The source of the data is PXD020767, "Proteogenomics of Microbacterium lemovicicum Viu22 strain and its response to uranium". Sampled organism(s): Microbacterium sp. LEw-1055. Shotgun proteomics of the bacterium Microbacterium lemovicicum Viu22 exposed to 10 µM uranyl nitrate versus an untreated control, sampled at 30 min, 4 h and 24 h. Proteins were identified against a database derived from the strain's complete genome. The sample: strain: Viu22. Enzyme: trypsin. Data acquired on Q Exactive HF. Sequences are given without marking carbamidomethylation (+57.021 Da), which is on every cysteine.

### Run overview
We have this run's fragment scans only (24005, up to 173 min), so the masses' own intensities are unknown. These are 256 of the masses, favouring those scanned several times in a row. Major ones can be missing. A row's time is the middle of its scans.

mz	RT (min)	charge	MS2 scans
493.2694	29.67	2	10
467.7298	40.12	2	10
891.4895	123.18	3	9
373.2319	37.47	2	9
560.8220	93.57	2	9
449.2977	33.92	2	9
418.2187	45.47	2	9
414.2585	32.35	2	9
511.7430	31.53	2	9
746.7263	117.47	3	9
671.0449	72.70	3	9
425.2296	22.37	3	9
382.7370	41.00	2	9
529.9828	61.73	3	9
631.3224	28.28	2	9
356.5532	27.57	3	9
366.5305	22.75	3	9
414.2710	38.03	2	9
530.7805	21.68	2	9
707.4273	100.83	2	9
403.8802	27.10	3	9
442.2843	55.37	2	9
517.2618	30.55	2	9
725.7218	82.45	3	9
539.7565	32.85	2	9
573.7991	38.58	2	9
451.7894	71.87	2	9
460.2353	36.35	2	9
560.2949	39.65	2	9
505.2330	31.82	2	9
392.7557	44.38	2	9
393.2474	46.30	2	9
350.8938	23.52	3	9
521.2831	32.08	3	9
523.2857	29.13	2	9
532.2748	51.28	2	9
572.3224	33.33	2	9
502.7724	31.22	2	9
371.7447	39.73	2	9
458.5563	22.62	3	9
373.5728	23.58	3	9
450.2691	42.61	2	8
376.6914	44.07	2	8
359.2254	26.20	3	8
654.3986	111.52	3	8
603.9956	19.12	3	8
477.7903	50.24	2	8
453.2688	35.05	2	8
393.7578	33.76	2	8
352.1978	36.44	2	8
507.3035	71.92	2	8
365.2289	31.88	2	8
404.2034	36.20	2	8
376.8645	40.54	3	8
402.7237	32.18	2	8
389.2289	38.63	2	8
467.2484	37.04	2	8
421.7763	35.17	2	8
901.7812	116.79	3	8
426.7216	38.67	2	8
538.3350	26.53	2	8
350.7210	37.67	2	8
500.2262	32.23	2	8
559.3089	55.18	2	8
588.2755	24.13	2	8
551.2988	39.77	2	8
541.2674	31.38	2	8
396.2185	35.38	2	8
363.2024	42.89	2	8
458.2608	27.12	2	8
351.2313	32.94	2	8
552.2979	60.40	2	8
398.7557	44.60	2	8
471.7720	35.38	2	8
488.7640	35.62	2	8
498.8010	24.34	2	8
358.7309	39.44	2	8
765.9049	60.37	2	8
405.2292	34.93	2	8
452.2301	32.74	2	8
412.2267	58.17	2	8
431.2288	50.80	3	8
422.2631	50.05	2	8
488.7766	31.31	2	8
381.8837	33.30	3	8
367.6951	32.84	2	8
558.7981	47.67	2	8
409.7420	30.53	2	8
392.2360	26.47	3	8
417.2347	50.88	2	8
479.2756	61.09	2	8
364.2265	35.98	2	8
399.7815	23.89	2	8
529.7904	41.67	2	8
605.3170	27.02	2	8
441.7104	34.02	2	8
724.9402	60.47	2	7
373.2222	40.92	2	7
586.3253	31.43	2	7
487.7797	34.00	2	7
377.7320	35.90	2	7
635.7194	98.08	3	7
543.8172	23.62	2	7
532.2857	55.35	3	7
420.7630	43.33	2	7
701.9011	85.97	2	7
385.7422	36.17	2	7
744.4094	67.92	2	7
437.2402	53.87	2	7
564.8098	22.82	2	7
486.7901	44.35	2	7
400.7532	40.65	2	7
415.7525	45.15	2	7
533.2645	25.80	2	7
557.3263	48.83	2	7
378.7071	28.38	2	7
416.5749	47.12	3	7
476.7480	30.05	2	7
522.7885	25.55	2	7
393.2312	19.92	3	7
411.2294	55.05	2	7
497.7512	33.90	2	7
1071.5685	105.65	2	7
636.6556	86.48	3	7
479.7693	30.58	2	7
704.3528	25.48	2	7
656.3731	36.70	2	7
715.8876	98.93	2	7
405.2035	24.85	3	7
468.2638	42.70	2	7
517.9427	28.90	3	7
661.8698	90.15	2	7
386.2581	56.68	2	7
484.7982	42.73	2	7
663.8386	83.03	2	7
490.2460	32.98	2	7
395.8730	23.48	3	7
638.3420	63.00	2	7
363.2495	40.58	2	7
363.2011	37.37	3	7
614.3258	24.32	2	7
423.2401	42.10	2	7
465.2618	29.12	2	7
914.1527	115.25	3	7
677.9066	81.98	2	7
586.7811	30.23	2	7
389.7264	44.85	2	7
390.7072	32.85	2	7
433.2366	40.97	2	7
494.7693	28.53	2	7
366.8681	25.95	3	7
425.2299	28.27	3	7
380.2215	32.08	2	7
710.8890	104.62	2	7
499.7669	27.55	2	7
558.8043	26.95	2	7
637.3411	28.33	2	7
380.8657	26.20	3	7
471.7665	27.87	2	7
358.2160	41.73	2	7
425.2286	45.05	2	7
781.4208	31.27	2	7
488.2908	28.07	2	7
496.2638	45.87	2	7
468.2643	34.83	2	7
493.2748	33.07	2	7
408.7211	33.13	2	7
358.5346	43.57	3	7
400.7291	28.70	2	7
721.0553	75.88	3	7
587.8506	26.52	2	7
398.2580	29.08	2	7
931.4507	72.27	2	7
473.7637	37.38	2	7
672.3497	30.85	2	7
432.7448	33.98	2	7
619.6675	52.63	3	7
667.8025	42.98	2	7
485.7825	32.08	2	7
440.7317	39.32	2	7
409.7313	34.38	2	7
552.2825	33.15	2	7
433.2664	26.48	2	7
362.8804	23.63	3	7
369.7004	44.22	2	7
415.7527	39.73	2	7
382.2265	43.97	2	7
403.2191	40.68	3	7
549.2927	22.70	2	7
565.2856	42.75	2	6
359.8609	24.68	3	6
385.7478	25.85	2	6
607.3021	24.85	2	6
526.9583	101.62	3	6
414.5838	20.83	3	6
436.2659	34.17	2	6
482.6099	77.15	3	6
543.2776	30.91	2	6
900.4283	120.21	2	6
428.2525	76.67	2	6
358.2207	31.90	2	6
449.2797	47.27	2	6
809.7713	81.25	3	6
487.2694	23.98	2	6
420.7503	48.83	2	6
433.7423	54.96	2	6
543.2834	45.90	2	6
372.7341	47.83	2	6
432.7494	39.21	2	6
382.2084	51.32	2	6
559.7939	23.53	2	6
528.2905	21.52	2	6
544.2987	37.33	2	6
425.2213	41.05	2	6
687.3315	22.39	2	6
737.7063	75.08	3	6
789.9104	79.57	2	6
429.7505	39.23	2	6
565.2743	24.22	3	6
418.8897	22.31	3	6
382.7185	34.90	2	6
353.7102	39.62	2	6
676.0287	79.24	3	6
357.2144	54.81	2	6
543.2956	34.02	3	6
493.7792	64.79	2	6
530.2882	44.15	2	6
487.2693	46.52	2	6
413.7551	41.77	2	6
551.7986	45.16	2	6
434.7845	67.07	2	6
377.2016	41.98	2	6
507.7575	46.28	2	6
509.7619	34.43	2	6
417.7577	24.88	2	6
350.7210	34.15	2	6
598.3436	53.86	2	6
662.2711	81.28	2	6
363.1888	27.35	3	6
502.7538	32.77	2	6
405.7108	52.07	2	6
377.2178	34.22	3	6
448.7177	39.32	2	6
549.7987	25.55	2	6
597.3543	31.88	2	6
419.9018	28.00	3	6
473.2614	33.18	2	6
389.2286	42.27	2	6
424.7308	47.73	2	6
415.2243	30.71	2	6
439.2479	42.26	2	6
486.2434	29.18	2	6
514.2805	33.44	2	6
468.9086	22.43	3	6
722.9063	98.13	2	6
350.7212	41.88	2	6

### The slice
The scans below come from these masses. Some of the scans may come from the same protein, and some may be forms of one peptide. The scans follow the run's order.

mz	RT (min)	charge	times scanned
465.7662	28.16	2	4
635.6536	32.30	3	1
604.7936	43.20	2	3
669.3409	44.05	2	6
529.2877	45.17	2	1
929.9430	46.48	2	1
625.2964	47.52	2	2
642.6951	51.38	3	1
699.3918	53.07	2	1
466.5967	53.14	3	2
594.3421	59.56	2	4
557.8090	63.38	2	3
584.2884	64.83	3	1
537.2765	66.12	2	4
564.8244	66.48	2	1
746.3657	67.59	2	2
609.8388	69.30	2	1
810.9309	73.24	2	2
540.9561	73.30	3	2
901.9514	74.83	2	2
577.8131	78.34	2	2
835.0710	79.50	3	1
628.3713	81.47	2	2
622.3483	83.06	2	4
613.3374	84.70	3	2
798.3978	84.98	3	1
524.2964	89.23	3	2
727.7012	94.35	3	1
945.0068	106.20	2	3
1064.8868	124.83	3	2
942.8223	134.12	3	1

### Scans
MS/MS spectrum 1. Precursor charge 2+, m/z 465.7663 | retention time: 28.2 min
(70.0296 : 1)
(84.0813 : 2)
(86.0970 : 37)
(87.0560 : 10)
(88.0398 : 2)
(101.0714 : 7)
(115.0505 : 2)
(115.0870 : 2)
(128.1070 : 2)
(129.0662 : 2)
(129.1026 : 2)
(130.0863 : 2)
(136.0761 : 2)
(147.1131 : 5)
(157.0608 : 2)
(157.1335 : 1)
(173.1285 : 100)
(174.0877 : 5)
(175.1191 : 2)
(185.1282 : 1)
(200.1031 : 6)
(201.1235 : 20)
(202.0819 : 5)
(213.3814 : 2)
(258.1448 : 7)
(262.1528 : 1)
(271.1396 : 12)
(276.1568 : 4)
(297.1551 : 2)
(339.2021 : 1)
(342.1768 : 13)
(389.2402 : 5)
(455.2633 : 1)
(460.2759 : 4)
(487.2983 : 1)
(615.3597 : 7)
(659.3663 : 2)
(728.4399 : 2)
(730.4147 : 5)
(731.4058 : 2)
Proposed peptides:
1. SLAAQAIEK 0.99
Explained peaks:
(70.0296 : 1) "?"
(84.0813 : 2) "imm. K-NH3"
(86.0970 : 37) "imm. L/I"
(87.0560 : 10) "?"
(88.0398 : 2) "?"
(101.0714 : 7) "imm. Q"
(115.0505 : 2) "?"
(115.0870 : 2) "?"
(128.1070 : 2) "?"
(129.0662 : 2) "?"
(129.1026 : 2) "y1-H2O"
(130.0863 : 2) "y1-NH3"
(136.0761 : 2) "?"
(147.1131 : 5) "y1"
(157.0608 : 2) "?"
(157.1335 : 1) "internal LA-CO"
(173.1285 : 100) "a2"
(174.0877 : 5) "?"
(175.1191 : 2) "?"
(185.1282 : 1) "internal LA"
(200.1031 : 6) "internal AQ"
(201.1235 : 20) "b2"
(202.0819 : 5) "?"
(213.3814 : 2) "?"
(258.1448 : 7) "y2-H2O"
(262.1528 : 1) "?"
(271.1396 : 12) "internal AAQ"
(276.1568 : 4) "y2"
(297.1551 : 2) "?"
(339.2021 : 1) "?"
(342.1768 : 13) "internal AAQA"
(389.2402 : 5) "y3"
(455.2633 : 1) "?"
(460.2759 : 4) "y4"
(487.2983 : 1) "?"
(615.3597 : 7) "?"
(659.3663 : 2) "y6"
(728.4399 : 2) "?"
(730.4147 : 5) "y7"
(731.4058 : 2) "?"

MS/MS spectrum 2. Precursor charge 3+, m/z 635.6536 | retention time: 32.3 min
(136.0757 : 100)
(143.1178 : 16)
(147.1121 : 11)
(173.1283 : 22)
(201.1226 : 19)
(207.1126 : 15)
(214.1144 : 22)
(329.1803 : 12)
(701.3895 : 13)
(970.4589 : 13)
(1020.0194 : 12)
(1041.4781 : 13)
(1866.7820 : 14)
Proposed peptides:
1. VAQERADAEAYAVNAQAK 0.60
2. something unlisted 0.40
Explained peaks:
(136.0757 : 100) "imm. Y"
(143.1178 : 16) "a2"
(147.1121 : 11) "y1"
(173.1283 : 22) "?"
(201.1226 : 19) "y2-NH3"
(207.1126 : 15) "?"
(214.1144 : 22) "?"
(329.1803 : 12) "y3-NH3"
(701.3895 : 13) "y7"
(970.4589 : 13) "b9"
(1020.0194 : 12) "?"
(1041.4781 : 13) "b10"
(1866.7820 : 14) "?"

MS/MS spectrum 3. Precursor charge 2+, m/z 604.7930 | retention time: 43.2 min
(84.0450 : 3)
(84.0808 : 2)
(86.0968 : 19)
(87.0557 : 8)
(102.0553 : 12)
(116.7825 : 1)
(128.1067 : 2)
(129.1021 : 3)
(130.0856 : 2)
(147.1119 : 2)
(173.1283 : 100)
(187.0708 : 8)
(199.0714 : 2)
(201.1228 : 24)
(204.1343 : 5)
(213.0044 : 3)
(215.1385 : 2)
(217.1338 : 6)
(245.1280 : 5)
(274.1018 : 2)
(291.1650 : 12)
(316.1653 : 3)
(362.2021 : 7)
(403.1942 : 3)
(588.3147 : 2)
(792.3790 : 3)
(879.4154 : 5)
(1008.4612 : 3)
Proposed peptides:
1. SLESGEPFASGK 0.99
Explained peaks:
(84.0450 : 3) "imm. E-H2O"
(84.0808 : 2) "imm. K-NH3"
(86.0968 : 19) "imm. L/I"
(87.0557 : 8) "?"
(102.0553 : 12) "imm. E"
(116.7825 : 1) "?"
(128.1067 : 2) "?"
(129.1021 : 3) "y1-H2O"
(130.0856 : 2) "y1-NH3"
(147.1119 : 2) "y1"
(173.1283 : 100) "a2"
(187.0708 : 8) "internal GE"
(199.0714 : 2) "?"
(201.1228 : 24) "b2"
(204.1343 : 5) "y2"
(213.0044 : 3) "?"
(215.1385 : 2) "?"
(217.1338 : 6) "internal PF-CO"
(245.1280 : 5) "internal PF"
(274.1018 : 2) "internal ESG"
(291.1650 : 12) "y3"
(316.1653 : 3) "internal PFA"
(362.2021 : 7) "y4"
(403.1942 : 3) "internal PFAS"
(588.3147 : 2) "y6-H2O"
(792.3790 : 3) "y8"
(879.4154 : 5) "y9"
(1008.4612 : 3) "y10"

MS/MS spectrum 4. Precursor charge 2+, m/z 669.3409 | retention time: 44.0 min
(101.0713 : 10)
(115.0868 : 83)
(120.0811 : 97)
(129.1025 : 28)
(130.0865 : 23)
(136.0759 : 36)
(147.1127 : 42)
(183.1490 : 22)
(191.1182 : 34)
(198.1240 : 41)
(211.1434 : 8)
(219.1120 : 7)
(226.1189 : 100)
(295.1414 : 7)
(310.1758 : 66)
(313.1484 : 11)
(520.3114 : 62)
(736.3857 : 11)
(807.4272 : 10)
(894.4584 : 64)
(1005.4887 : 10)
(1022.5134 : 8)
Proposed peptides:
1. FAPQSASEPIYK 0.99
Explained peaks:
(101.0713 : 10) "imm. Q"
(115.0868 : 83) "?"
(120.0811 : 97) "imm. F"
(129.1025 : 28) "y1-H2O"
(130.0865 : 23) "y1-NH3"
(136.0759 : 36) "imm. Y"
(147.1127 : 42) "y1"
(183.1490 : 22) "internal PI-CO"
(191.1182 : 34) "a2"
(198.1240 : 41) "internal PQ-CO"
(211.1434 : 8) "internal PI"
(219.1120 : 7) "b2"
(226.1189 : 100) "internal PQ"
(295.1414 : 7) "internal PQS-H2O"
(310.1758 : 66) "y2"
(313.1484 : 11) "internal PQS"
(520.3114 : 62) "y4"
(736.3857 : 11) "y6"
(807.4272 : 10) "y7"
(894.4584 : 64) "y8"
(1005.4887 : 10) "y9-NH3"
(1022.5134 : 8) "y9"

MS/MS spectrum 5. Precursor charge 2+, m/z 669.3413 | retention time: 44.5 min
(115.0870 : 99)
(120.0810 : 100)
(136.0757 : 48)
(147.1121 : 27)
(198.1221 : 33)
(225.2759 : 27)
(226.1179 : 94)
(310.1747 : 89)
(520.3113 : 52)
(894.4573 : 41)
Same precursor as scan 4. The peaks in common include scan 4's y1, y2, y4 and y8.
Proposed peptides:
1. FAPQSASEPIYK 0.90
Explained peaks:
(115.0870 : 99) "?"
(120.0810 : 100) "imm. F"
(136.0757 : 48) "imm. Y"
(147.1121 : 27) "y1"
(198.1221 : 33) "internal PQ-CO"
(225.2759 : 27) "?"
(226.1179 : 94) "internal PQ"
(310.1747 : 89) "y2"
(520.3113 : 52) "y4"
(894.4573 : 41) "y8"

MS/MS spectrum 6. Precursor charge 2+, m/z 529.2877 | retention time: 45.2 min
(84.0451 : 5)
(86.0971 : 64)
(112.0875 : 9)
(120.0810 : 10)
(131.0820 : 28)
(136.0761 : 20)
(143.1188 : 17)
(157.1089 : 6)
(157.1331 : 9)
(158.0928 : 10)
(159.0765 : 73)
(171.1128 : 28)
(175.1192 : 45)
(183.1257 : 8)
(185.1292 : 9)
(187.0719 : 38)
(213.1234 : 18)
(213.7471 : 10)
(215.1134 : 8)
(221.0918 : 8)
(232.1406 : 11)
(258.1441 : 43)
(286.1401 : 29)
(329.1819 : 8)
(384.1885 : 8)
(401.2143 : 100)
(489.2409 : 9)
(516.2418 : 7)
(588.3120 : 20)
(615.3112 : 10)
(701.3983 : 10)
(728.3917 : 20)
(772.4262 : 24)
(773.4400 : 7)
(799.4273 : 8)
Proposed peptides:
1. SAVALVDPER at M+1 0.85
2. something unlisted 0.15
Explained peaks:
(84.0451 : 5) "imm. E-H2O"
(86.0971 : 64) "imm. L/I"
(112.0875 : 9) "imm. R-NH3"
(120.0810 : 10) "?"
(131.0820 : 28) "a2"
(136.0761 : 20) "?"
(143.1188 : 17) "internal AV-CO"
(157.1089 : 6) "y1-H2O"
(157.1331 : 9) "internal AL-CO"
(158.0928 : 10) "y1-NH3"
(159.0765 : 73) "b2"
(171.1128 : 28) "internal AV"
(175.1192 : 45) "y1"
(183.1257 : 8) "?"
(185.1292 : 9) "internal AL"
(187.0719 : 38) "?"
(213.1234 : 18) "?"
(213.7471 : 10) "?"
(215.1134 : 8) "?"
(221.0918 : 8) "?"
(232.1406 : 11) "?"
(258.1441 : 43) "b3"
(286.1401 : 29) "?"
(329.1819 : 8) "b4"
(384.1885 : 8) "y3-NH3"
(401.2143 : 100) "y3"
(489.2409 : 9) "?"
(516.2418 : 7) "y4"
(588.3120 : 20) "?"
(615.3112 : 10) "y5"
(701.3983 : 10) "?"
(728.3917 : 20) "y6"
(772.4262 : 24) "?"
(773.4400 : 7) "?"
(799.4273 : 8) "y7"

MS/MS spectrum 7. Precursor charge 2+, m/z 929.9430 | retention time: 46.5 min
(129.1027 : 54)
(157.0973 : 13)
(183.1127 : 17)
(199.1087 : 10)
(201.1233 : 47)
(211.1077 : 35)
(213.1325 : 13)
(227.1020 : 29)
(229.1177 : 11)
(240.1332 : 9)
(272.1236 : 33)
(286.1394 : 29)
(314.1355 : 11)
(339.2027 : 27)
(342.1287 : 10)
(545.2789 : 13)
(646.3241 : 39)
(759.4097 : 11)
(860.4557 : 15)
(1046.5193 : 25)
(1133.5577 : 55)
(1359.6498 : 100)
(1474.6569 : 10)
Proposed peptides:
1. EVGVDPESGETITAQNGR 0.99
Explained peaks:
(129.1027 : 54) "internal VG-CO"
(157.0973 : 13) "internal VG"
(183.1127 : 17) "?"
(199.1087 : 10) "internal PE-CO"
(201.1233 : 47) "a2"
(211.1077 : 35) "b2-H2O"
(213.1325 : 13) "?"
(227.1020 : 29) "internal PE"
(229.1177 : 11) "b2"
(240.1332 : 9) "?"
(272.1236 : 33) "internal GVD"
(286.1394 : 29) "b3"
(314.1355 : 11) "internal PES"
(339.2027 : 27) "?"
(342.1287 : 10) "internal DPE"
(545.2789 : 13) "y5"
(646.3241 : 39) "y6"
(759.4097 : 11) "y7"
(860.4557 : 15) "y8"
(1046.5193 : 25) "y10"
(1133.5577 : 55) "y11"
(1359.6498 : 100) "y13"
(1474.6569 : 10) "?"

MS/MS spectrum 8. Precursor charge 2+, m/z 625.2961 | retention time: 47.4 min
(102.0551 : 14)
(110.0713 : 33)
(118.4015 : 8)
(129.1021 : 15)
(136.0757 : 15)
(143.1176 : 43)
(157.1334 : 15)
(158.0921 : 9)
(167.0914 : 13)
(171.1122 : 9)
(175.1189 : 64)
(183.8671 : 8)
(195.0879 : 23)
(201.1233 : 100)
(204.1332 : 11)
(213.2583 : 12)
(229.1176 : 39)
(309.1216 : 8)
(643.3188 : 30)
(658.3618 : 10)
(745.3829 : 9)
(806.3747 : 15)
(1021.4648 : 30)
Proposed peptides:
1. VEGGTYGTFYR 0.90
Explained peaks:
(102.0551 : 14) "imm. E"
(110.0713 : 33) "?"
(118.4015 : 8) "?"
(129.1021 : 15) "?"
(136.0757 : 15) "imm. Y"
(143.1176 : 43) "?"
(157.1334 : 15) "?"
(158.0921 : 9) "y1-NH3"
(167.0914 : 13) "?"
(171.1122 : 9) "?"
(175.1189 : 64) "y1"
(183.8671 : 8) "?"
(195.0879 : 23) "?"
(201.1233 : 100) "a2"
(204.1332 : 11) "?"
(213.2583 : 12) "?"
(229.1176 : 39) "b2"
(309.1216 : 8) "?"
(643.3188 : 30) "y5"
(658.3618 : 10) "?"
(745.3829 : 9) "?"
(806.3747 : 15) "y6"
(1021.4648 : 30) "y9"

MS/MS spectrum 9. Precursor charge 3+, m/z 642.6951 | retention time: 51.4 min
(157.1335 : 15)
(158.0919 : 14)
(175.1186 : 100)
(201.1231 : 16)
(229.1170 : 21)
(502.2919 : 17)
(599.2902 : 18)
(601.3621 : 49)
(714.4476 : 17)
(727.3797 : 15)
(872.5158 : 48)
Proposed peptides:
1. AGGRQEKVEVGTIVVLDR 0.90
Explained peaks:
(157.1335 : 15) "?"
(158.0919 : 14) "a3"
(175.1186 : 100) "y1"
(201.1231 : 16) "internal VE-CO"
(229.1170 : 21) "internal VE"
(502.2919 : 17) "y4"
(599.2902 : 18) "b6"
(601.3621 : 49) "y5"
(714.4476 : 17) "y6"
(727.3797 : 15) "b7"
(872.5158 : 48) "y8"

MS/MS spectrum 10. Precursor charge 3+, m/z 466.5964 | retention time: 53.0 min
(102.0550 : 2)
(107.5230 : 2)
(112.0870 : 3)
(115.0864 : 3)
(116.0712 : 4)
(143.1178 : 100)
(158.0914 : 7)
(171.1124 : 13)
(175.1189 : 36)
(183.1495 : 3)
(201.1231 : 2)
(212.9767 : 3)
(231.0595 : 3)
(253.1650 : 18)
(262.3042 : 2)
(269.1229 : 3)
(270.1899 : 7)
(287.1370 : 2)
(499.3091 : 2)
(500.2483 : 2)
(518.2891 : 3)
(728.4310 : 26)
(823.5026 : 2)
Proposed peptides:
1. AVDDLRPITIER 0.90
Explained peaks:
(102.0550 : 2) "imm. E"
(107.5230 : 2) "?"
(112.0870 : 3) "imm. R-NH3"
(115.0864 : 3) "?"
(116.0712 : 4) "?"
(143.1178 : 100) "a2"
(158.0914 : 7) "y1-NH3"
(171.1124 : 13) "b2"
(175.1189 : 36) "y1"
(183.1495 : 3) "?"
(201.1231 : 2) "?"
(212.9767 : 3) "?"
(231.0595 : 3) "internal DD"
(253.1650 : 18) "?"
(262.3042 : 2) "?"
(269.1229 : 3) "?"
(270.1899 : 7) "internal LR"
(287.1370 : 2) "y2-NH3"
(499.3091 : 2) "y8^2"
(500.2483 : 2) "internal DDLR"
(518.2891 : 3) "y4"
(728.4310 : 26) "y6"
(823.5026 : 2) "?"

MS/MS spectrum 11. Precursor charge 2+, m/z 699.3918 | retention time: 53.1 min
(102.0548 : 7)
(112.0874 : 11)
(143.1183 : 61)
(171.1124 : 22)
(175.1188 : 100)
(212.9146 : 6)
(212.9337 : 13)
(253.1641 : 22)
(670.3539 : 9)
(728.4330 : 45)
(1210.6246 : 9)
The same neutral mass as scan 10, in a different charge state and at about the same time. Recurring here: scan 10's b2, y1 and y6.
Proposed peptides:
1. AVDDLRPITIER 0.90
Explained peaks:
(102.0548 : 7) "imm. E"
(112.0874 : 11) "imm. R-NH3"
(143.1183 : 61) "a2"
(171.1124 : 22) "b2"
(175.1188 : 100) "y1"
(212.9146 : 6) "?"
(212.9337 : 13) "?"
(253.1641 : 22) "?"
(670.3539 : 9) "b6"
(728.4330 : 45) "y6"
(1210.6246 : 9) "y10-NH3"

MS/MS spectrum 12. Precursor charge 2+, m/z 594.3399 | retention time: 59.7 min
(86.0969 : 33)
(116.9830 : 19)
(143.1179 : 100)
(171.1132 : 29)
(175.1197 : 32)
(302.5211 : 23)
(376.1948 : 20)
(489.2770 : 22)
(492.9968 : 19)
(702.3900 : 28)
Proposed peptides:
1. AVTTLNVLSGGR 0.90
Explained peaks:
(86.0969 : 33) "imm. L/I"
(116.9830 : 19) "?"
(143.1179 : 100) "a2"
(171.1132 : 29) "b2"
(175.1197 : 32) "y1"
(302.5211 : 23) "?"
(376.1948 : 20) "y4"
(489.2770 : 22) "y5"
(492.9968 : 19) "?"
(702.3900 : 28) "y7"

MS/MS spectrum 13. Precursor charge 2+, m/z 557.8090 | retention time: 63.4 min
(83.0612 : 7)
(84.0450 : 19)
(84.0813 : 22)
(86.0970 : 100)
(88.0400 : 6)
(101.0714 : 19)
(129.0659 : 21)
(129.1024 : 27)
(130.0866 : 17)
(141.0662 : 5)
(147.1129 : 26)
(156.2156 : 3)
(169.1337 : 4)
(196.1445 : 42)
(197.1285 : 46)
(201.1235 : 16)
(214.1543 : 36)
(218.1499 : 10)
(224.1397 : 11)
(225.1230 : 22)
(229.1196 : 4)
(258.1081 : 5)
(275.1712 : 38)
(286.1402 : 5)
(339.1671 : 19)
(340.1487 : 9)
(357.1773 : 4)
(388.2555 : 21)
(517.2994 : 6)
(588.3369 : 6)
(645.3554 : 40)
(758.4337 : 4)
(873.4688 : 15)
Proposed peptides:
1. QLDLGAELGAK 0.99
Explained peaks:
(83.0612 : 7) "?"
(84.0450 : 19) "imm. E-H2O"
(84.0813 : 22) "imm. K-NH3"
(86.0970 : 100) "imm. L/I"
(88.0400 : 6) "imm. D"
(101.0714 : 19) "a1"
(129.0659 : 21) "internal GA"
(129.1024 : 27) "y1-H2O"
(130.0866 : 17) "y1-NH3"
(141.0662 : 5) "?"
(147.1129 : 26) "y1"
(156.2156 : 3) "?"
(169.1337 : 4) "?"
(196.1445 : 42) "?"
(197.1285 : 46) "?"
(201.1235 : 16) "y2-NH3"
(214.1543 : 36) "a2"
(218.1499 : 10) "y2"
(224.1397 : 11) "b2-H2O"
(225.1230 : 22) "b2-NH3"
(229.1196 : 4) "internal LD"
(258.1081 : 5) "internal GAE"
(275.1712 : 38) "y3"
(286.1402 : 5) "internal DLG"
(339.1671 : 19) "b3-H2O"
(340.1487 : 9) "b3-NH3"
(357.1773 : 4) "b3"
(388.2555 : 21) "y4"
(517.2994 : 6) "y5"
(588.3369 : 6) "y6"
(645.3554 : 40) "y7"
(758.4337 : 4) "y8"
(873.4688 : 15) "y9"

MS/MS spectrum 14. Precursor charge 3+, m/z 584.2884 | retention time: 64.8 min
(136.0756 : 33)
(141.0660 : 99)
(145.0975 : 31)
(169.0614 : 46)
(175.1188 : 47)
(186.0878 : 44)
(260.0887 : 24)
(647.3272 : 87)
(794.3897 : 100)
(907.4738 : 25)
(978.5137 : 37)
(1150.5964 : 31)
Proposed peptides:
1. ANGSGDVTAALFTAHYR 0.90
Explained peaks:
(136.0756 : 33) "imm. Y"
(141.0660 : 99) "?"
(145.0975 : 31) "?"
(169.0614 : 46) "b2-NH3"
(175.1188 : 47) "y1"
(186.0878 : 44) "b2"
(260.0887 : 24) "internal SGD"
(647.3272 : 87) "y5"
(794.3897 : 100) "y6"
(907.4738 : 25) "y7"
(978.5137 : 37) "y8"
(1150.5964 : 31) "y10"

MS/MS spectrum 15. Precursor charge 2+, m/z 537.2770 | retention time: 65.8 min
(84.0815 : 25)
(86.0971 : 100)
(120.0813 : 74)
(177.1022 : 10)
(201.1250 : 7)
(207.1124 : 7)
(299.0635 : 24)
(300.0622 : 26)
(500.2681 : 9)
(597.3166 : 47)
Proposed peptides:
1. ISFEPPMPR 0.90
Explained peaks:
(84.0815 : 25) "?"
(86.0971 : 100) "imm. L/I"
(120.0813 : 74) "imm. F"
(177.1022 : 10) "?"
(201.1250 : 7) "b2"
(207.1124 : 7) "?"
(299.0635 : 24) "?"
(300.0622 : 26) "?"
(500.2681 : 9) "y4"
(597.3166 : 47) "y5"

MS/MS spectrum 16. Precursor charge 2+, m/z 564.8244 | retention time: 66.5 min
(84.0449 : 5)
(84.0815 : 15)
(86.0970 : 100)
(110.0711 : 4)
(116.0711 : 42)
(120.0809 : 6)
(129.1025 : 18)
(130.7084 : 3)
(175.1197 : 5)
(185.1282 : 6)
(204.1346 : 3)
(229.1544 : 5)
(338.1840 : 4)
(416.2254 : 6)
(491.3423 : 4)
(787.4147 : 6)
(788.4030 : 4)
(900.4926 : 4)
Proposed peptides:
1. AGFKPAASGILP 0.90
Explained peaks:
(84.0449 : 5) "?"
(84.0815 : 15) "imm. K-NH3"
(86.0970 : 100) "imm. L/I"
(110.0711 : 4) "?"
(116.0711 : 42) "y1"
(120.0809 : 6) "imm. F"
(129.1025 : 18) "?"
(130.7084 : 3) "?"
(175.1197 : 5) "?"
(185.1282 : 6) "?"
(204.1346 : 3) "?"
(229.1544 : 5) "y2"
(338.1840 : 4) "?"
(416.2254 : 6) "?"
(491.3423 : 4) "?"
(787.4147 : 6) "b9"
(788.4030 : 4) "?"
(900.4926 : 4) "b10"

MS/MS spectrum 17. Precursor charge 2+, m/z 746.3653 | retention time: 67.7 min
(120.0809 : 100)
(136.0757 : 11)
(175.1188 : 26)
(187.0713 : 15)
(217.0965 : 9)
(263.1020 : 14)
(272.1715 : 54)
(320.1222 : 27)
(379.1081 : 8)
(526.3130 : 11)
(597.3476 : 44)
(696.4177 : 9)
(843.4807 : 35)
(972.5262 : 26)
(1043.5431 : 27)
Proposed peptides:
1. FDGEAEFVAHITR 0.99
Explained peaks:
(120.0809 : 100) "imm. F"
(136.0757 : 11) "?"
(175.1188 : 26) "y1"
(187.0713 : 15) "internal GE"
(217.0965 : 9) "?"
(263.1020 : 14) "b2"
(272.1715 : 54) "?"
(320.1222 : 27) "b3"
(379.1081 : 8) "?"
(526.3130 : 11) "y4"
(597.3476 : 44) "y5"
(696.4177 : 9) "y6"
(843.4807 : 35) "y7"
(972.5262 : 26) "y8"
(1043.5431 : 27) "?"

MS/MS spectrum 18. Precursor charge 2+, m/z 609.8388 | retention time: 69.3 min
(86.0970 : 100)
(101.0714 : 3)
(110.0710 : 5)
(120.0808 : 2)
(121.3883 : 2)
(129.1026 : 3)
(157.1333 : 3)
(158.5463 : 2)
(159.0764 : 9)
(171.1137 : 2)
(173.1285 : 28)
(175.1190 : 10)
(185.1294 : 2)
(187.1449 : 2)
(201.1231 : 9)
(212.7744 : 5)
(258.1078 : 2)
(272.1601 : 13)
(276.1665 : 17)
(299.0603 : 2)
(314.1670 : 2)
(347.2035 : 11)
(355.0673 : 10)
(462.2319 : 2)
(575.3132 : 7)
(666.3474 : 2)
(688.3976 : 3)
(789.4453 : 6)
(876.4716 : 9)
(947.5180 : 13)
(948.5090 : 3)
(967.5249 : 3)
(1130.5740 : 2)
Proposed peptides:
1. TGIASTIIDATR 0.99
Explained peaks:
(86.0970 : 100) "imm. L/I"
(101.0714 : 3) "?"
(110.0710 : 5) "?"
(120.0808 : 2) "?"
(121.3883 : 2) "?"
(129.1026 : 3) "?"
(157.1333 : 3) "internal IA-CO"
(158.5463 : 2) "?"
(159.0764 : 9) "b2"
(171.1137 : 2) "internal GI"
(173.1285 : 28) "?"
(175.1190 : 10) "y1"
(185.1294 : 2) "internal IA"
(187.1449 : 2) "?"
(201.1231 : 9) "?"
(212.7744 : 5) "?"
(258.1078 : 2) "?"
(272.1601 : 13) "b3"
(276.1665 : 17) "y2"
(299.0603 : 2) "?"
(314.1670 : 2) "?"
(347.2035 : 11) "y3"
(355.0673 : 10) "?"
(462.2319 : 2) "y4"
(575.3132 : 7) "y5"
(666.3474 : 2) "?"
(688.3976 : 3) "y6"
(789.4453 : 6) "y7"
(876.4716 : 9) "y8"
(947.5180 : 13) "y9"
(948.5090 : 3) "?"
(967.5249 : 3) "?"
(1130.5740 : 2) "?"

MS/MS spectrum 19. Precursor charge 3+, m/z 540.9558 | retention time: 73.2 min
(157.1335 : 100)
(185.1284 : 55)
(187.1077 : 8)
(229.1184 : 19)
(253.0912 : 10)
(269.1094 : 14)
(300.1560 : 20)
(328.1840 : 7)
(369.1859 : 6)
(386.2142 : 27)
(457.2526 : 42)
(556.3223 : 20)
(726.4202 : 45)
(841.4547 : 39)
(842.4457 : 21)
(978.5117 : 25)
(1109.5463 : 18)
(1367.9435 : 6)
Proposed peptides:
1. LALDVMHDGLVAGGPR 0.99
Explained peaks:
(157.1335 : 100) "a2"
(185.1284 : 55) "b2"
(187.1077 : 8) "?"
(229.1184 : 19) "internal LD"
(253.0912 : 10) "internal HD"
(269.1094 : 14) "?"
(300.1560 : 20) "internal ALD"
(328.1840 : 7) "internal LDV"
(369.1859 : 6) "y4-NH3"
(386.2142 : 27) "y4"
(457.2526 : 42) "y5"
(556.3223 : 20) "y6"
(726.4202 : 45) "y8"
(841.4547 : 39) "y9"
(842.4457 : 21) "?"
(978.5117 : 25) "y10"
(1109.5463 : 18) "y11"
(1367.9435 : 6) "?"

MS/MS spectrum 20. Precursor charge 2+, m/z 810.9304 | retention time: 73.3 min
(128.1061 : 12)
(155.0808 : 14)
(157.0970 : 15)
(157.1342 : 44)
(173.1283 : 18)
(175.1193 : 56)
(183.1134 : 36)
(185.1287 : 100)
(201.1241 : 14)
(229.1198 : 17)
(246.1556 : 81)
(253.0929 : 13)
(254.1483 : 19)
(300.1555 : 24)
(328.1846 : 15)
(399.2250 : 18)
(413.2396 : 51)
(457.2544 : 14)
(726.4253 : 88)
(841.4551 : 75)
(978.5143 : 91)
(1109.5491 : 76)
The same neutral mass as scan 19, in a different charge state and at about the same time. The peaks in common include scan 19's b2, y5, y8, y9, y10 and y11.
Proposed peptides:
1. LALDVMHDGLVAGGPR 0.99
Explained peaks:
(128.1061 : 12) "?"
(155.0808 : 14) "internal GP"
(157.0970 : 15) "?"
(157.1342 : 44) "a2"
(173.1283 : 18) "?"
(175.1193 : 56) "y1"
(183.1134 : 36) "?"
(185.1287 : 100) "b2"
(201.1241 : 14) "internal LD-CO"
(229.1198 : 17) "internal LD"
(246.1556 : 81) "?"
(253.0929 : 13) "internal HD"
(254.1483 : 19) "?"
(300.1555 : 24) "internal ALD"
(328.1846 : 15) "internal LDV"
(399.2250 : 18) "internal ALDV"
(413.2396 : 51) "b4"
(457.2544 : 14) "y5"
(726.4253 : 88) "y8"
(841.4551 : 75) "y9"
(978.5143 : 91) "y10"
(1109.5491 : 76) "y11"

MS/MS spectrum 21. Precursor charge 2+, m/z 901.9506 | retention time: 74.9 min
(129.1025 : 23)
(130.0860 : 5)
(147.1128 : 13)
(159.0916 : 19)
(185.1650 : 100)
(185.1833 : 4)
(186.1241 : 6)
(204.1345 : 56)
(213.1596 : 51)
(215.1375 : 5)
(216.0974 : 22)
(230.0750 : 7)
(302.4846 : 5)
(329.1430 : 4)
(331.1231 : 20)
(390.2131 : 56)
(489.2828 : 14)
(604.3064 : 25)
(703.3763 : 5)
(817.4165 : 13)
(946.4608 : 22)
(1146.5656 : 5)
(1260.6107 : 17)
Proposed peptides:
1. VITNDGGSIENVDVWGK 0.99
Explained peaks:
(129.1025 : 23) "y1-H2O"
(130.0860 : 5) "y1-NH3"
(147.1128 : 13) "y1"
(159.0916 : 19) "imm. W"
(185.1650 : 100) "a2"
(185.1833 : 4) "?"
(186.1241 : 6) "y2-H2O"
(204.1345 : 56) "y2"
(213.1596 : 51) "b2"
(215.1375 : 5) "internal IT"
(216.0974 : 22) "internal TN"
(230.0750 : 7) "internal ND"
(302.4846 : 5) "?"
(329.1430 : 4) "internal NVD"
(331.1231 : 20) "internal TND"
(390.2131 : 56) "y3"
(489.2828 : 14) "y4"
(604.3064 : 25) "y5"
(703.3763 : 5) "y6"
(817.4165 : 13) "y7"
(946.4608 : 22) "y8"
(1146.5656 : 5) "y10"
(1260.6107 : 17) "y12"

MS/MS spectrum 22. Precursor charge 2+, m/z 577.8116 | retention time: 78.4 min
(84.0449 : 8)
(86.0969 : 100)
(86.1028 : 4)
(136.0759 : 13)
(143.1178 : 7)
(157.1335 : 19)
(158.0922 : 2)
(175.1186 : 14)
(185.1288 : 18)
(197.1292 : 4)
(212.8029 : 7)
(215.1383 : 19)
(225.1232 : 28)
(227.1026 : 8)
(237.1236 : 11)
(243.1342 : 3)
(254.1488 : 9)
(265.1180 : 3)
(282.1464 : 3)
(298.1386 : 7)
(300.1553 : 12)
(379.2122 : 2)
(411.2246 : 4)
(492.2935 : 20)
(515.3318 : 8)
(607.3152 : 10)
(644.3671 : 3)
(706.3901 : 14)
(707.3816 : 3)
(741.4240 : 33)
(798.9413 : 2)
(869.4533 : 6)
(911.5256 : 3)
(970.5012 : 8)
Proposed peptides:
1. IATYVDLGFR 0.99
Explained peaks:
(84.0449 : 8) "?"
(86.0969 : 100) "imm. L/I"
(86.1028 : 4) "?"
(136.0759 : 13) "imm. Y"
(143.1178 : 7) "?"
(157.1335 : 19) "a2"
(158.0922 : 2) "y1-NH3"
(175.1186 : 14) "y1"
(185.1288 : 18) "b2"
(197.1292 : 4) "?"
(212.8029 : 7) "?"
(215.1383 : 19) "?"
(225.1232 : 28) "?"
(227.1026 : 8) "?"
(237.1236 : 11) "internal TY-CO"
(243.1342 : 3) "?"
(254.1488 : 9) "?"
(265.1180 : 3) "internal TY"
(282.1464 : 3) "?"
(298.1386 : 7) "?"
(300.1553 : 12) "?"
(379.2122 : 2) "y3"
(411.2246 : 4) "?"
(492.2935 : 20) "y4"
(515.3318 : 8) "?"
(607.3152 : 10) "y5"
(644.3671 : 3) "?"
(706.3901 : 14) "y6"
(707.3816 : 3) "?"
(741.4240 : 33) "?"
(798.9413 : 2) "?"
(869.4533 : 6) "y7"
(911.5256 : 3) "?"
(970.5012 : 8) "y8"

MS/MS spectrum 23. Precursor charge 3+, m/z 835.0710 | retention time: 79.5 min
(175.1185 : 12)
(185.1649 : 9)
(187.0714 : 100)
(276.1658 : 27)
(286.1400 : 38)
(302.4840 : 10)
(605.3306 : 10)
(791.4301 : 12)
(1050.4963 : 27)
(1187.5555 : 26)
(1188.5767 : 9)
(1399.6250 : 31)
Proposed peptides:
1. GEVLGSFALTEPDHGSDSVSLETR 0.90
Explained peaks:
(175.1185 : 12) "y1"
(185.1649 : 9) "?"
(187.0714 : 100) "b2"
(276.1658 : 27) "y2"
(286.1400 : 38) "b3"
(302.4840 : 10) "?"
(605.3306 : 10) "y5"
(791.4301 : 12) "y7"
(1050.4963 : 27) "y10"
(1187.5555 : 26) "y11"
(1188.5767 : 9) "?"
(1399.6250 : 31) "y13"

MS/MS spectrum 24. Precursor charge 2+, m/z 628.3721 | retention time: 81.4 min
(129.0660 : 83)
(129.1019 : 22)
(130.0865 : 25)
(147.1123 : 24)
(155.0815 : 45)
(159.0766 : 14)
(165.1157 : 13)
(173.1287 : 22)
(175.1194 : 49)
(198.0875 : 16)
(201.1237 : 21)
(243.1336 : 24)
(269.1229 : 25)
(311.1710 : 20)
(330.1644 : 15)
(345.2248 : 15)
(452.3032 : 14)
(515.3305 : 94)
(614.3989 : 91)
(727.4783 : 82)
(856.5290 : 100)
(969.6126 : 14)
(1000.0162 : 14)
Proposed peptides:
1. AGASLELVGIAVR 0.99
Explained peaks:
(129.0660 : 83) "b2"
(129.1019 : 22) "?"
(130.0865 : 25) "?"
(147.1123 : 24) "?"
(155.0815 : 45) "?"
(159.0766 : 14) "internal AS"
(165.1157 : 13) "?"
(173.1287 : 22) "internal SL-CO"
(175.1194 : 49) "y1"
(198.0875 : 16) "?"
(201.1237 : 21) "internal SL"
(243.1336 : 24) "internal LE"
(269.1229 : 25) "b4-H2O"
(311.1710 : 20) "?"
(330.1644 : 15) "internal SLE"
(345.2248 : 15) "y3"
(452.3032 : 14) "?"
(515.3305 : 94) "y5"
(614.3989 : 91) "y6"
(727.4783 : 82) "y7"
(856.5290 : 100) "y8"
(969.6126 : 14) "y9"
(1000.0162 : 14) "?"

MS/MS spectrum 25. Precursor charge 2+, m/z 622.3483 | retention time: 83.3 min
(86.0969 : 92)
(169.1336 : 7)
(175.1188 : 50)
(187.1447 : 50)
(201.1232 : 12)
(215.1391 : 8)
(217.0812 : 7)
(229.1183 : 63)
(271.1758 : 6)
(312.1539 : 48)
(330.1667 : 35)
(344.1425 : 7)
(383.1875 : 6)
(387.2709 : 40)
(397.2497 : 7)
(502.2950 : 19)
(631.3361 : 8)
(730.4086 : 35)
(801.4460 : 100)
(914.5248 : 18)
Proposed peptides:
1. LDTIAVEDVLR 0.99
Explained peaks:
(86.0969 : 92) "imm. L/I"
(169.1336 : 7) "?"
(175.1188 : 50) "y1"
(187.1447 : 50) "internal TI-CO"
(201.1232 : 12) "a2"
(215.1391 : 8) "internal TI"
(217.0812 : 7) "internal DT"
(229.1183 : 63) "b2"
(271.1758 : 6) "y2-NH3"
(312.1539 : 48) "b3-H2O"
(330.1667 : 35) "b3"
(344.1425 : 7) "internal VED"
(383.1875 : 6) "?"
(387.2709 : 40) "y3"
(397.2497 : 7) "?"
(502.2950 : 19) "y4"
(631.3361 : 8) "y5"
(730.4086 : 35) "y6"
(801.4460 : 100) "y7"
(914.5248 : 18) "y8"

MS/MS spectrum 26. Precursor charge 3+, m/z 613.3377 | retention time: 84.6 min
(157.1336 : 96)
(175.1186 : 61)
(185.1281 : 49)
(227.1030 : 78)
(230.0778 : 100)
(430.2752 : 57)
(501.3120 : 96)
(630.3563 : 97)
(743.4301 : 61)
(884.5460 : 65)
Proposed peptides:
1. AIGGHIVGMSTALEAIAAR 0.90
Explained peaks:
(157.1336 : 96) "a2"
(175.1186 : 61) "y1"
(185.1281 : 49) "b2"
(227.1030 : 78) "?"
(230.0778 : 100) "?"
(430.2752 : 57) "y4"
(501.3120 : 96) "y5"
(630.3563 : 97) "y6"
(743.4301 : 61) "?"
(884.5460 : 65) "?"

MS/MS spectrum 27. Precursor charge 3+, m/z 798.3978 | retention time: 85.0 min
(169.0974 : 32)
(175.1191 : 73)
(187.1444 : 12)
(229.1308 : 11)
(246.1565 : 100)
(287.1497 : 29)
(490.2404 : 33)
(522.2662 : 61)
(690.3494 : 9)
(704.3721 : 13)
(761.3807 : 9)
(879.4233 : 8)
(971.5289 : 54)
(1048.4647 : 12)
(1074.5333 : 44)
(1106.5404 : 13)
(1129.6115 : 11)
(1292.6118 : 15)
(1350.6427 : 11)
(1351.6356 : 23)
Proposed peptides: unknown

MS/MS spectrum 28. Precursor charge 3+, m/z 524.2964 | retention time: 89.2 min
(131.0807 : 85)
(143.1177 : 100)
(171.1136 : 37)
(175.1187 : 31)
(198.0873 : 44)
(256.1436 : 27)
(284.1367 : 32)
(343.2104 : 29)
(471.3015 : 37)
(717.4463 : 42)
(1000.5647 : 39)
Proposed peptides:
1. ASGLELPWFVKPAR 0.90
Explained peaks:
(131.0807 : 85) "a2"
(143.1177 : 100) "internal GL-CO"
(171.1136 : 37) "internal GL"
(175.1187 : 31) "y1"
(198.0873 : 44) "b3-H2O"
(256.1436 : 27) "internal PW-CO"
(284.1367 : 32) "internal PW"
(343.2104 : 29) "y3"
(471.3015 : 37) "y4"
(717.4463 : 42) "y6"
(1000.5647 : 39) "y8"

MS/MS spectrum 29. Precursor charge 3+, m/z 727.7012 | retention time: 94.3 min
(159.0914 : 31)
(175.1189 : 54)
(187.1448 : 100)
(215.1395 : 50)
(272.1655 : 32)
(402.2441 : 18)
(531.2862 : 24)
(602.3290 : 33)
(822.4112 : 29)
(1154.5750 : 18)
Proposed peptides:
1. LASETLTWLETNGYAEQVR 0.90
Explained peaks:
(159.0914 : 31) "imm. W"
(175.1189 : 54) "y1"
(187.1448 : 100) "internal TL-CO"
(215.1395 : 50) "internal TL"
(272.1655 : 32) "b3"
(402.2441 : 18) "y3"
(531.2862 : 24) "y4"
(602.3290 : 33) "y5"
(822.4112 : 29) "y7"
(1154.5750 : 18) "?"

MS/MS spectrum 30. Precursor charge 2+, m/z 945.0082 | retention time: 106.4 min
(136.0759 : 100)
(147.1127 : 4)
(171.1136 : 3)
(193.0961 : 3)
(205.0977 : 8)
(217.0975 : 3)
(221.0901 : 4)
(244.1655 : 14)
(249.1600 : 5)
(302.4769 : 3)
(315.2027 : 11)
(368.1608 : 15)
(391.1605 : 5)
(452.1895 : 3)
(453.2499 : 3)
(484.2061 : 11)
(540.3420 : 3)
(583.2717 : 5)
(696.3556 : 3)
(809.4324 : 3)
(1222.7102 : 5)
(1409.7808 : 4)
Proposed peptides:
1. FGYIDAPDGVDVILVAPK 0.90
Explained peaks:
(136.0759 : 100) "imm. Y"
(147.1127 : 4) "y1"
(171.1136 : 3) "internal VA"
(193.0961 : 3) "internal GY-CO"
(205.0977 : 8) "b2"
(217.0975 : 3) "?"
(221.0901 : 4) "internal GY"
(244.1655 : 14) "y2"
(249.1600 : 5) "?"
(302.4769 : 3) "?"
(315.2027 : 11) "y3"
(368.1608 : 15) "b3"
(391.1605 : 5) "?"
(452.1895 : 3) "?"
(453.2499 : 3) "?"
(484.2061 : 11) "internal PDGVD"
(540.3420 : 3) "?"
(583.2717 : 5) "internal PDGVDV"
(696.3556 : 3) "?"
(809.4324 : 3) "?"
(1222.7102 : 5) "y12"
(1409.7808 : 4) "?"

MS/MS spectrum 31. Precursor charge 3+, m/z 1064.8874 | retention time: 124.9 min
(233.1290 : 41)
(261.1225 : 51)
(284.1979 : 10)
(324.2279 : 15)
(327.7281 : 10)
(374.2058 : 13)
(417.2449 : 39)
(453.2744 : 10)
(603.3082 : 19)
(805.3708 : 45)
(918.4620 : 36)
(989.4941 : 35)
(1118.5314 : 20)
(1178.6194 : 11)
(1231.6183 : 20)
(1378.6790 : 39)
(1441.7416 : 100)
Proposed peptides:
1. VLAADGSLAHTAAAEPYLPIIEALSDADLER 0.90
Explained peaks:
(233.1290 : 41) "internal PY-CO"
(261.1225 : 51) "internal PY"
(284.1979 : 10) "b3"
(324.2279 : 15) "internal LPI"
(327.7281 : 10) "?"
(374.2058 : 13) "internal PYL"
(417.2449 : 39) "y3"
(453.2744 : 10) "internal PIIE"
(603.3082 : 19) "y5"
(805.3708 : 45) "y7"
(918.4620 : 36) "y8"
(989.4941 : 35) "y9"
(1118.5314 : 20) "y10"
(1178.6194 : 11) "b13"
(1231.6183 : 20) "y11"
(1378.6790 : 39) "b15"
(1441.7416 : 100) "y13"

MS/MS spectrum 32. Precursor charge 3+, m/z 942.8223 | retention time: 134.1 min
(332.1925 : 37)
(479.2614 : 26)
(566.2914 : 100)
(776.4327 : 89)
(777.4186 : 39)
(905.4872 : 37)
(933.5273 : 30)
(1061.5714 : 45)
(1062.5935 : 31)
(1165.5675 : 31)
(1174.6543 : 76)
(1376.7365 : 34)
Proposed peptides:
1. DVIQNHLLQLMALTAMEEPISFNAK 0.90
Explained peaks:
(332.1925 : 37) "y3"
(479.2614 : 26) "y4"
(566.2914 : 100) "y5"
(776.4327 : 89) "y7"
(777.4186 : 39) "?"
(905.4872 : 37) "y8"
(933.5273 : 30) "b8"
(1061.5714 : 45) "b9"
(1062.5935 : 31) "?"
(1165.5675 : 31) "y10"
(1174.6543 : 76) "b10"
(1376.7365 : 34) "b12"

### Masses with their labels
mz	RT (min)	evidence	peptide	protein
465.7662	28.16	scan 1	SLAAQAIEK	-
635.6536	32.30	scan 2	VAQERADAEAYAVNAQAK (uncertain)	-
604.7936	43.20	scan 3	SLESGEPFASGK	-
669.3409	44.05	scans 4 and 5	FAPQSASEPIYK	-
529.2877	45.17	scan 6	SAVALVDPER at M+1	mfd
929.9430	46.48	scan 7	EVGVDPESGETITAQNGR	-
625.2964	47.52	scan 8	VEGGTYGTFYR	-
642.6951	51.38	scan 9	AGGRQEKVEVGTIVVLDR	50S ribosomal protein L21 (A0A147FBK9)
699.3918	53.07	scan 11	AVDDLRPITIER	-
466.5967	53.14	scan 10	AVDDLRPITIER	-
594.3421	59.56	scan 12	AVTTLNVLSGGR	-
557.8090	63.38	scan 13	QLDLGAELGAK	-
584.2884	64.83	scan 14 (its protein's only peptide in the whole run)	ANGSGDVTAALFTAHYR	pyridoxal kinase (A0A147F5P6) (rests on one peptide)
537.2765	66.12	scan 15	ISFEPPMPR	-
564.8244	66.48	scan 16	AGFKPAASGILP	-
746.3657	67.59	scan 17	FDGEAEFVAHITR	-
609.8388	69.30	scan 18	TGIASTIIDATR	-
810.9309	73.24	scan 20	LALDVMHDGLVAGGPR	-
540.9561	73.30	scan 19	LALDVMHDGLVAGGPR	-
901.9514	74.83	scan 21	VITNDGGSIENVDVWGK	-
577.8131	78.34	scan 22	IATYVDLGFR	-
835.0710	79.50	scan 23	GEVLGSFALTEPDHGSDSVSLETR	-
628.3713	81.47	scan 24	AGASLELVGIAVR	-
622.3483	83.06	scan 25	LDTIAVEDVLR	-
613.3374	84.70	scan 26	AIGGHIVGMSTALEAIAAR	-
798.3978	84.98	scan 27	unlabelled	-
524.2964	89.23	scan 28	ASGLELPWFVKPAR	-
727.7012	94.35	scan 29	LASETLTWLETNGYAEQVR	-
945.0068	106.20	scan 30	FGYIDAPDGVDVILVAPK	-
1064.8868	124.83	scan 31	VLAADGSLAHTAAAEPYLPIIEALSDADLER	-
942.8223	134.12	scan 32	DVIQNHLLQLMALTAMEEPISFNAK	-